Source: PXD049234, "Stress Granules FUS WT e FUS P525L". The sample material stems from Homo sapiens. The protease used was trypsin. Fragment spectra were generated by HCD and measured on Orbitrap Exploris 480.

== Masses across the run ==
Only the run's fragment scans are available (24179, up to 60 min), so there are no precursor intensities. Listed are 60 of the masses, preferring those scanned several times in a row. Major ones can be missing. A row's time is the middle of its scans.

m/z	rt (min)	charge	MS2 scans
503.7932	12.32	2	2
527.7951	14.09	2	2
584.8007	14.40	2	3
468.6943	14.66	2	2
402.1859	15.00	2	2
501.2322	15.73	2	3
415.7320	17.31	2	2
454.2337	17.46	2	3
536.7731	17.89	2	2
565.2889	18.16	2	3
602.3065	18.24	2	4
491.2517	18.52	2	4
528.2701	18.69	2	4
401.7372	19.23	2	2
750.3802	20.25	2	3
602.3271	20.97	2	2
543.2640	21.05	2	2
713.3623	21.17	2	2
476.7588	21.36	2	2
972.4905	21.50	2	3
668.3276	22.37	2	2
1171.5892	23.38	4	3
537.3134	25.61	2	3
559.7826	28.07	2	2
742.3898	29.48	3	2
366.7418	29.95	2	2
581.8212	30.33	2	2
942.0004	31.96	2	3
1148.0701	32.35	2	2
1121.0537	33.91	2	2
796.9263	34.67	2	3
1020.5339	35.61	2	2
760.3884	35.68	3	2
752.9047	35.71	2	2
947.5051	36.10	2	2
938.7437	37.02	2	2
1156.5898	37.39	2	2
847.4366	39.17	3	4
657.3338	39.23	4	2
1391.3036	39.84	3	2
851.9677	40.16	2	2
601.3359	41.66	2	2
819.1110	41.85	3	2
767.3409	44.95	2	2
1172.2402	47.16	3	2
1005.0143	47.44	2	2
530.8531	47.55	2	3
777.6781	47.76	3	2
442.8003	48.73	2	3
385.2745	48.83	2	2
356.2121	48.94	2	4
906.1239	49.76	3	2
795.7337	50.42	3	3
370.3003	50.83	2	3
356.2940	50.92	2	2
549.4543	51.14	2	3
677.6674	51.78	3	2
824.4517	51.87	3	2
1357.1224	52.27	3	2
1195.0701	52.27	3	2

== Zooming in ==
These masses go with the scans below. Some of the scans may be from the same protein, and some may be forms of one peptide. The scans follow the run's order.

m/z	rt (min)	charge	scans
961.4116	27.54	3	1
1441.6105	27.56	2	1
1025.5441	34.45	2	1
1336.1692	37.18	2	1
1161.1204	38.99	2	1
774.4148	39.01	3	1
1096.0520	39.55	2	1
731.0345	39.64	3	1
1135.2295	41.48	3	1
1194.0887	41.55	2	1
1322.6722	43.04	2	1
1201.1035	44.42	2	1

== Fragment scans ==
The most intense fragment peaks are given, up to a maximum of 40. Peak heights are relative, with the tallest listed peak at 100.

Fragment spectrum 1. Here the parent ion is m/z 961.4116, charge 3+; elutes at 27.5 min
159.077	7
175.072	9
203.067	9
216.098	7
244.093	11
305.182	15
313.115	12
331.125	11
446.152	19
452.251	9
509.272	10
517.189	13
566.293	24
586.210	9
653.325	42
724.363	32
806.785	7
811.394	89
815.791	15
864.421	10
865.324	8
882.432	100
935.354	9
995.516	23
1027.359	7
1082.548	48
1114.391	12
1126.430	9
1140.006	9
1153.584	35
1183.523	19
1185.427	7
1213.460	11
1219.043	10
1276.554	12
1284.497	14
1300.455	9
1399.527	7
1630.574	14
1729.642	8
Best match: DSQDASAEQSDHDDEVASLASASGGFGTK, 99%
Source protein: Enhancer of mRNA-decapping protein 4 (EDC4, Q6P2E9)
Interpreted peaks:
882.432: y10
811.394: y9
1082.548: y12
653.325: y7
1153.584: y13
724.363: y8
566.293: y6
995.516: y11
446.152: b4
1183.523: y24²⁺
815.791: b15²⁺
305.182: y3
1630.574: b15
517.189: b5
1276.554: y26²⁺
313.115: b3-H2O
244.093: internal-QD
331.125: b3
509.272: y5
864.421: y10-H2O
1219.043: y25²⁺
203.067: b2
586.210: b6-H2O
935.354: b18-H2O²⁺
1140.006: y23²⁺
175.072: a2
452.251: y4
865.324: b16²⁺
1729.642: b16
216.098: internal-SQ
806.785: b15-H2O²⁺
159.077: internal-AS

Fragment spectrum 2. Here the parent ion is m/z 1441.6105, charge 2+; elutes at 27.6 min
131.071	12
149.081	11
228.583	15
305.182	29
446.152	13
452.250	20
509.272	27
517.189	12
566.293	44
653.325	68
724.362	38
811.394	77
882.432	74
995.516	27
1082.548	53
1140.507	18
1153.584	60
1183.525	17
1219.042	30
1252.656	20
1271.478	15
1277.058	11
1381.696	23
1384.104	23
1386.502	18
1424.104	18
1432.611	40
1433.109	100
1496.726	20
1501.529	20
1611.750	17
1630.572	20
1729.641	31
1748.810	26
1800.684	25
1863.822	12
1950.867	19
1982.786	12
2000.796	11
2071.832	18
Same neutral mass as scan 1, in a different charge state and at about the same time. Recurring here: scan 1's y8, y9, y10, y11, y12, y13, y24²⁺ and y25²⁺.
Best match: DSQDASAEQSDHDDEVASLASASGGFGTK, 99%
Source protein: Enhancer of mRNA-decapping protein 4 (EDC4, Q6P2E9)
Interpreted peaks:
1433.109: prec-NH3²⁺
811.394: y9
882.432: y10
653.325: y7
1153.584: y13
1082.548: y12
566.293: y6
1432.611: prec-H2O²⁺
724.362: y8
1729.641: b16
1219.042: y25²⁺
305.182: y3
509.272: y5
995.516: y11
1748.810: y18
1800.684: b17
1381.696: y15
1384.104: y28²⁺
1252.656: y14
452.250: y4
1630.572: b15
1496.726: y16
1501.529: b14
1950.867: y20
2071.832: b20
1386.502: b13
1611.750: y17
1183.525: y24²⁺
1271.478: b12
446.152: b4
1982.786: b19-H2O
1863.822: y19
517.189: b5
2000.796: b19

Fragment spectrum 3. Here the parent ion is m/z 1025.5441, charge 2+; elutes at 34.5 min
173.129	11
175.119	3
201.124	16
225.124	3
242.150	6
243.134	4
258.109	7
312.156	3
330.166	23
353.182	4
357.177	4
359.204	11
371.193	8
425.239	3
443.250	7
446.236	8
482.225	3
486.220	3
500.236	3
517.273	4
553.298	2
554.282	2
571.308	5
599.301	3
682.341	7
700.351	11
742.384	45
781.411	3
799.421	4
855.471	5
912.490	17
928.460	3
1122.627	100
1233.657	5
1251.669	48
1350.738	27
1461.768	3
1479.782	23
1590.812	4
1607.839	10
Best match: SLELQEVEPLGLPQASPSR, 99%
Source protein: Enhancer of mRNA-decapping protein 4 (EDC4, Q6P2E9)
Interpreted peaks:
1122.627: y11
1251.669: y12
742.384: y7
1350.738: y13
1479.782: y14
330.166: b3
912.490: y9
201.124: b2
173.129: a2
700.351: b6
359.204: y3
1607.839: y15
371.193: internal-ELQ
446.236: y4
258.109: internal-QE
443.250: b4
682.341: b6-H2O
242.150: internal-LQ
855.471: y8
1233.657: y12-H2O
571.308: b5
357.177: internal-QEV
1590.812: y15-NH3
799.421: b7
243.134: internal-LE
353.182: internal-ELQ-H2O
517.273: y5
312.156: b3-H2O
175.119: y1
425.239: b4-H2O
1461.768: y14-H2O
500.236: internal-ELQE
781.411: b7-H2O
225.124: internal-LE-H2O
486.220: internal-QEVE
928.460: b8
554.282: b5-NH3
553.298: b5-H2O

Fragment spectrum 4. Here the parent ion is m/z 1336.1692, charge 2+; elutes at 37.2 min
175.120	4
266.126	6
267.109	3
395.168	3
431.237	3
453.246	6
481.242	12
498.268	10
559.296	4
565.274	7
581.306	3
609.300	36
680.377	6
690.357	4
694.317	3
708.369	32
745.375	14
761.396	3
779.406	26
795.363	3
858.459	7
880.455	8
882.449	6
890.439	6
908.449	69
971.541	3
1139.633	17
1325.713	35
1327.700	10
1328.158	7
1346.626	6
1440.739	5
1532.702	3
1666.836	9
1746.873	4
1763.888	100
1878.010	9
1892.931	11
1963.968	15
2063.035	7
Best match: LTEHQVAEPPEDWPALIWQQQR, 99%
Source protein: Enhancer of mRNA-decapping protein 4 (EDC4, Q6P2E9)
Interpreted peaks:
1763.888: y14
908.449: b8
609.300: b5
1325.713: y10
708.369: b6
779.406: b7
1139.633: y9
1963.968: y16
745.375: y5
481.242: b4
1892.931: y15
1666.836: y13
880.455: a8
858.459: y6
2063.035: y17
890.439: b8-H2O
680.377: a6
266.126: internal-HQ
1346.626: b12
453.246: a4
882.449: y14²⁺
1440.739: y11
690.357: b6-H2O
1746.873: y14-NH3
175.120: y1
559.296: y4
761.396: b7-H2O
431.237: y3
971.541: y7
395.168: internal-EHQ
1532.702: b13
267.109: internal-EH
581.306: a5

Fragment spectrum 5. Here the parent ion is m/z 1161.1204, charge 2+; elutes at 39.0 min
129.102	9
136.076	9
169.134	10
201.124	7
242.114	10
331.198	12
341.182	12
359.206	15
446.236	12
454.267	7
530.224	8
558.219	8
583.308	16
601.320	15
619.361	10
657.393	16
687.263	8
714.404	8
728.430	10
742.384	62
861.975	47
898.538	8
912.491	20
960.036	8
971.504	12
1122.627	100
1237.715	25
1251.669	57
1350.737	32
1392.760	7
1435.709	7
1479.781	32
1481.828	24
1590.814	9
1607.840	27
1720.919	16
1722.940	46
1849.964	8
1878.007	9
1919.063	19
Against scan 3, the neutral mass is about 271.15 Da heavier. The peaks in common include scan 3's y4, y7, y9, y11, y12, y13, y14 and y15. Shifted by that mass: that scan's b3 to 601.320 (b6 here), b4 to 714.404 (b7 here), b6 to 971.504 (b9 here).
Best match: SALSLELQEVEPLGLPQASPSR, 99%
Source protein: Enhancer of mRNA-decapping protein 4 (EDC4, Q6P2E9)
Interpreted peaks:
1122.627: y11
742.384: y7
1251.669: y12
1479.781: y14
1350.737: y13
1607.840: y15
912.491: y9
1720.919: y16
583.308: b6-H2O
601.320: b6
359.206: y3
341.182: b4-H2O
446.236: y4
971.504: b9
1590.814: y15-NH3
1849.964: y17
714.404: b7
454.267: b5-H2O
201.124: internal-LS

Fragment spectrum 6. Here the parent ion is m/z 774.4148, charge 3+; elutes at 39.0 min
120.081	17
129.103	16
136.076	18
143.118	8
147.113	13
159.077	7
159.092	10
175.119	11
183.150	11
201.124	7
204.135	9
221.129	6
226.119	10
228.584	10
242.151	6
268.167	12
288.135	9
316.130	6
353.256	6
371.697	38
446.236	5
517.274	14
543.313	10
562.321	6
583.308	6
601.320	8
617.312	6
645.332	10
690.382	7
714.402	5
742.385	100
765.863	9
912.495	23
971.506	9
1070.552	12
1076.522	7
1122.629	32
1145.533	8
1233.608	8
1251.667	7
The same neutral mass as scan 5, in a different charge state and at about the same time. Recurring here: scan 5's b6, b7, b9, y4, y7, y9, y11 and y12.
Best match: SALSLELQEVEPLGLPQASPSR, 99%
Source protein: Enhancer of mRNA-decapping protein 4 (EDC4, Q6P2E9)
Interpreted peaks:
742.385: y7
371.697: y7²⁺
1122.629: y11
912.495: y9
517.274: y5
268.167: internal-PLG
175.119: y1
645.332: y6
226.119: internal-PQ
971.506: b9
601.320: b6
201.124: internal-LS
159.077: b2
1251.667: y12
242.151: internal-LQ
583.308: b6-H2O
714.402: b7
446.236: y4

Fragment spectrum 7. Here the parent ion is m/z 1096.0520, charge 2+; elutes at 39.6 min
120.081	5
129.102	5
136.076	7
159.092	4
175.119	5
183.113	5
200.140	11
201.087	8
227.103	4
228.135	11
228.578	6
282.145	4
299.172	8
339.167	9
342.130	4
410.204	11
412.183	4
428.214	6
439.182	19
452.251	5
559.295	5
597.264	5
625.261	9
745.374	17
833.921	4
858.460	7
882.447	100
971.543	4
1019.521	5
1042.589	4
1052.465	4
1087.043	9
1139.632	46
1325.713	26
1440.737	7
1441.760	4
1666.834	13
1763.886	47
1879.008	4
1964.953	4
Relative to scan 4, the neutral mass is about 480.23 Da lighter. The peaks in common include scan 4's y6, y7, y9, y10, y11, y13, y14 and y14²⁺. Moved by the same mass: that scan's b6 to 228.135 (b2 here), b7 to 299.172 (b3 here), b8 to 428.214 (b4 here), b13 to 1052.465 (b9 here).
Best match: QVAEPPEDWPALIWQQQR, 99%
Source protein: Enhancer of mRNA-decapping protein 4 (EDC4, Q6P2E9)
Interpreted peaks:
882.447: y14²⁺
1763.886: y14
1139.632: y9
1325.713: y10
439.182: internal-PPED
745.374: y5
1666.834: y13
200.140: a2
410.204: b4-H2O
228.135: b2
625.261: internal-PPEDW
1087.043: prec-H2O²⁺
201.087: internal-AE
299.172: b3
858.460: y6
1440.737: y11
428.214: b4
559.295: y4
175.119: y1
1052.465: b9
833.921: y13²⁺
1042.589: y8
282.145: b3-NH3
971.543: y7
227.103: internal-EP
159.092: W immonium
342.130: internal-PED

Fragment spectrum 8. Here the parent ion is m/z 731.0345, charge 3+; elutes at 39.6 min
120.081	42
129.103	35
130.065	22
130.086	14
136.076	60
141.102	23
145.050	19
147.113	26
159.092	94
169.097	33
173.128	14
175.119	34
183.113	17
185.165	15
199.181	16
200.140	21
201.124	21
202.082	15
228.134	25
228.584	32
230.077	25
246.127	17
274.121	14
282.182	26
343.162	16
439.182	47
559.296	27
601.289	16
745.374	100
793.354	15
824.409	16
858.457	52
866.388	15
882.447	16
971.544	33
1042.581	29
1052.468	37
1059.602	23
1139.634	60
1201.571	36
Same neutral mass as scan 7, in a different charge state and at about the same time. Shared peaks include that scan's y1, y4, y5, y6, y7, y8, y9 and y14²⁺.
Best match: QVAEPPEDWPALIWQQQR, 99%
Source protein: Enhancer of mRNA-decapping protein 4 (EDC4, Q6P2E9)
Interpreted peaks:
745.374: y5
159.092: W immonium
1139.634: y9
858.457: y6
439.182: internal-PPED
1052.468: b9
175.119: y1
971.544: y7
169.097: internal-PA
1042.581: y8
559.296: y4
282.182: internal-PAL
228.134: b2
141.102: internal-PA-CO
200.140: a2
882.447: y14²⁺
866.388: b8

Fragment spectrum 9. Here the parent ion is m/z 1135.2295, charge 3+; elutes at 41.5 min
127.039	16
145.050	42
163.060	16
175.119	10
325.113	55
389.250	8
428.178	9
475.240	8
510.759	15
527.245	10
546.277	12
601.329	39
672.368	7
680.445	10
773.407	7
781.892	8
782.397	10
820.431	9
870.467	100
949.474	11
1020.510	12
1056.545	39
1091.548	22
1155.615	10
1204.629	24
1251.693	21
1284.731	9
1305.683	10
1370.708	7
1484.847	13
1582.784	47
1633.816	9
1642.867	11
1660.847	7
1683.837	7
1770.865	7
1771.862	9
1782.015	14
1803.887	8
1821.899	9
Best match: H[+57.0215]NTPSLLEAALTQEASTPDSQVWPTAPDITR, 60%
Source protein: Enhancer of mRNA-decapping protein 4 (EDC4, Q6P2E9), if the peptide is right
Interpreted peaks:
870.467: y8
1582.784: y14
601.329: y5
1056.545: y9
1204.629: b11
1091.548: b10
510.759: b9²⁺
1020.510: b9
546.277: b10²⁺
949.474: b8
175.119: y1
527.245: internal-PDSQV
1305.683: b12
1155.615: y10
782.397: b14²⁺ isotope
1821.899: b17
1771.862: y16 isotope
820.431: b7
1633.816: b15
428.178: internal-PDSQ
475.240: b8²⁺
781.892: b14²⁺
389.250: y3
1803.887: b17-H2O
1770.865: y16
672.368: y6
1370.708: y12
1683.837: y15
773.407: y7

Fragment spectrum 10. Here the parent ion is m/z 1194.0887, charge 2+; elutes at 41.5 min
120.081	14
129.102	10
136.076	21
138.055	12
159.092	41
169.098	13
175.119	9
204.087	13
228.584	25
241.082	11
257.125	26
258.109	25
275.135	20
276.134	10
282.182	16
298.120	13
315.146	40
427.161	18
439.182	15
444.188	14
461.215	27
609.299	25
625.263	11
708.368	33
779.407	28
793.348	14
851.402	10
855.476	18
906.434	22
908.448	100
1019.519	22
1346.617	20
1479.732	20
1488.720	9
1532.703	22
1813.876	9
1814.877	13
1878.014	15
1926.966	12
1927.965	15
Compared with scan 4, this peptide measures about 284.16 Da lighter. The peaks in common include scan 4's b5, b6, b7, b8, b12 and b13. Shifted by that mass: that scan's y4 to 275.135 (y2 here), y5 to 461.215 (y3 here), y9 to 855.476 (y7 here), y14 to 1479.732 (y12 here).
Best match: LTEHQVAEPPEDWPALIWQQ, 90%
Source protein: Enhancer of mRNA-decapping protein 4 (EDC4, Q6P2E9)
Interpreted peaks:
908.448: b8
159.092: W immonium
315.146: internal-WQ
708.368: b6
779.407: b7
461.215: y3
257.125: y2-H2O
258.109: y2-NH3
609.299: b5
1532.703: b13
1479.732: y12
275.135: y2
1346.617: b12
855.476: y7
282.182: internal-PAL
1927.965: b17 isotope
439.182: internal-PPED
444.188: y3-NH3
1814.877: b16 isotope
169.098: internal-PA
1926.966: b17
625.263: internal-PPEDW
1813.876: b16

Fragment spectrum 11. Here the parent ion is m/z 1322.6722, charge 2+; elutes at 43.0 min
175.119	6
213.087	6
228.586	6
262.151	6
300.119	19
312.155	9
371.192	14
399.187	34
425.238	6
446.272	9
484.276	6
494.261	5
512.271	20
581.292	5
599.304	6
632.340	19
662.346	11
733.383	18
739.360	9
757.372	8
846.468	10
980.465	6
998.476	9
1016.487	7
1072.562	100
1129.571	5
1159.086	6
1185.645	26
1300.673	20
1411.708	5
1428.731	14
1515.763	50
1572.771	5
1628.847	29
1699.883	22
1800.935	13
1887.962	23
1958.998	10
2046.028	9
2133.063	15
Best match: SPDVISSASTALSQDIPEIASEALSR, 99%
Source protein: Enhancer of mRNA-decapping protein 4 (EDC4, Q6P2E9)
Interpreted peaks:
1072.562: y10
1515.763: y14
399.187: b4
1628.847: y15
1185.645: y11
1887.962: y18
1699.883: y16
512.271: b5
1300.673: y12
300.119: b3
733.383: y7
2133.063: y21
371.192: a4
1428.731: y13
1800.935: y17
662.346: y6
846.468: y8
1958.998: y19
446.272: y4
312.155: internal-PDV
2046.028: y20
998.476: b11-H2O
739.360: b8-H2O
757.372: b8
1016.487: b11
484.276: a5
599.304: b6
425.238: internal-PDVI
175.119: y1
213.087: internal-PD
262.151: y2
581.292: b6-H2O
1129.571: b12
1572.771: b16
494.261: b5-H2O
1411.708: y13-NH3

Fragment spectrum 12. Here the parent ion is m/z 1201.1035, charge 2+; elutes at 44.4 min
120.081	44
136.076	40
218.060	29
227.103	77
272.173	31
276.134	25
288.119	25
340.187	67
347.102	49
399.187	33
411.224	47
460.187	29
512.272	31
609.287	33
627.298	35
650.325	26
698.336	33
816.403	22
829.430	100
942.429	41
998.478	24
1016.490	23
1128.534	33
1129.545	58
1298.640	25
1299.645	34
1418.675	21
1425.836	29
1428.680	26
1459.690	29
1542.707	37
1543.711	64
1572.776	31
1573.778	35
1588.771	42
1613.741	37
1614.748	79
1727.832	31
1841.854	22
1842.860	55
Compared with scan 11, this peptide measures about 243.14 Da lighter. Recurring here: that scan's b4, b5, b11 and b16. Shifted by that mass: scan 11's y10 to 829.430 (y8 here).
Best match: SPDVISSASTALSQDIPEIASEAL, 60%
Source protein: Enhancer of mRNA-decapping protein 4 (EDC4, Q6P2E9), if the peptide is right
Interpreted peaks:
829.430: y8
1573.778: b16 isotope
399.187: b4
512.272: b5
1572.776: b16
1459.690: b15
998.478: b11-H2O
1016.490: b11

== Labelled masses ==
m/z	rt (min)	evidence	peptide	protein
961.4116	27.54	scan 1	DSQDASAEQSDHDDEVASLASASGGFGTK	EDC4
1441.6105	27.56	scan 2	DSQDASAEQSDHDDEVASLASASGGFGTK	EDC4
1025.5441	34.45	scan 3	SLELQEVEPLGLPQASPSR	EDC4
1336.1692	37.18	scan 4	LTEHQVAEPPEDWPALIWQQQR	EDC4
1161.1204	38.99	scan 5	SALSLELQEVEPLGLPQASPSR	EDC4
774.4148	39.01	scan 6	SALSLELQEVEPLGLPQASPSR	EDC4
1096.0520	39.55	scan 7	QVAEPPEDWPALIWQQQR	EDC4
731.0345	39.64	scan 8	QVAEPPEDWPALIWQQQR	EDC4
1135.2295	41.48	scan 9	H[+57.0215]NTPSLLEAALTQEASTPDSQVWPTAPDITR (uncertain)	EDC4, if the peptide is right
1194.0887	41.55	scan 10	LTEHQVAEPPEDWPALIWQQ	EDC4
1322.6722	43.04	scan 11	SPDVISSASTALSQDIPEIASEALSR	EDC4
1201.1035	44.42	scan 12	SPDVISSASTALSQDIPEIASEAL (uncertain)	EDC4, if the peptide is right

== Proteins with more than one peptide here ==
- Scans 1, 2, 3, 4, 5, 6, 7, 8, 10 and 11: 7 peptides of Enhancer of mRNA-decapping protein 4 (EDC4, Q6P2E9). These scans cover residues 705-726, 729-754, 870-898 and 938-959 of its 1401 residues. Scans 9 and 12 may belong here too.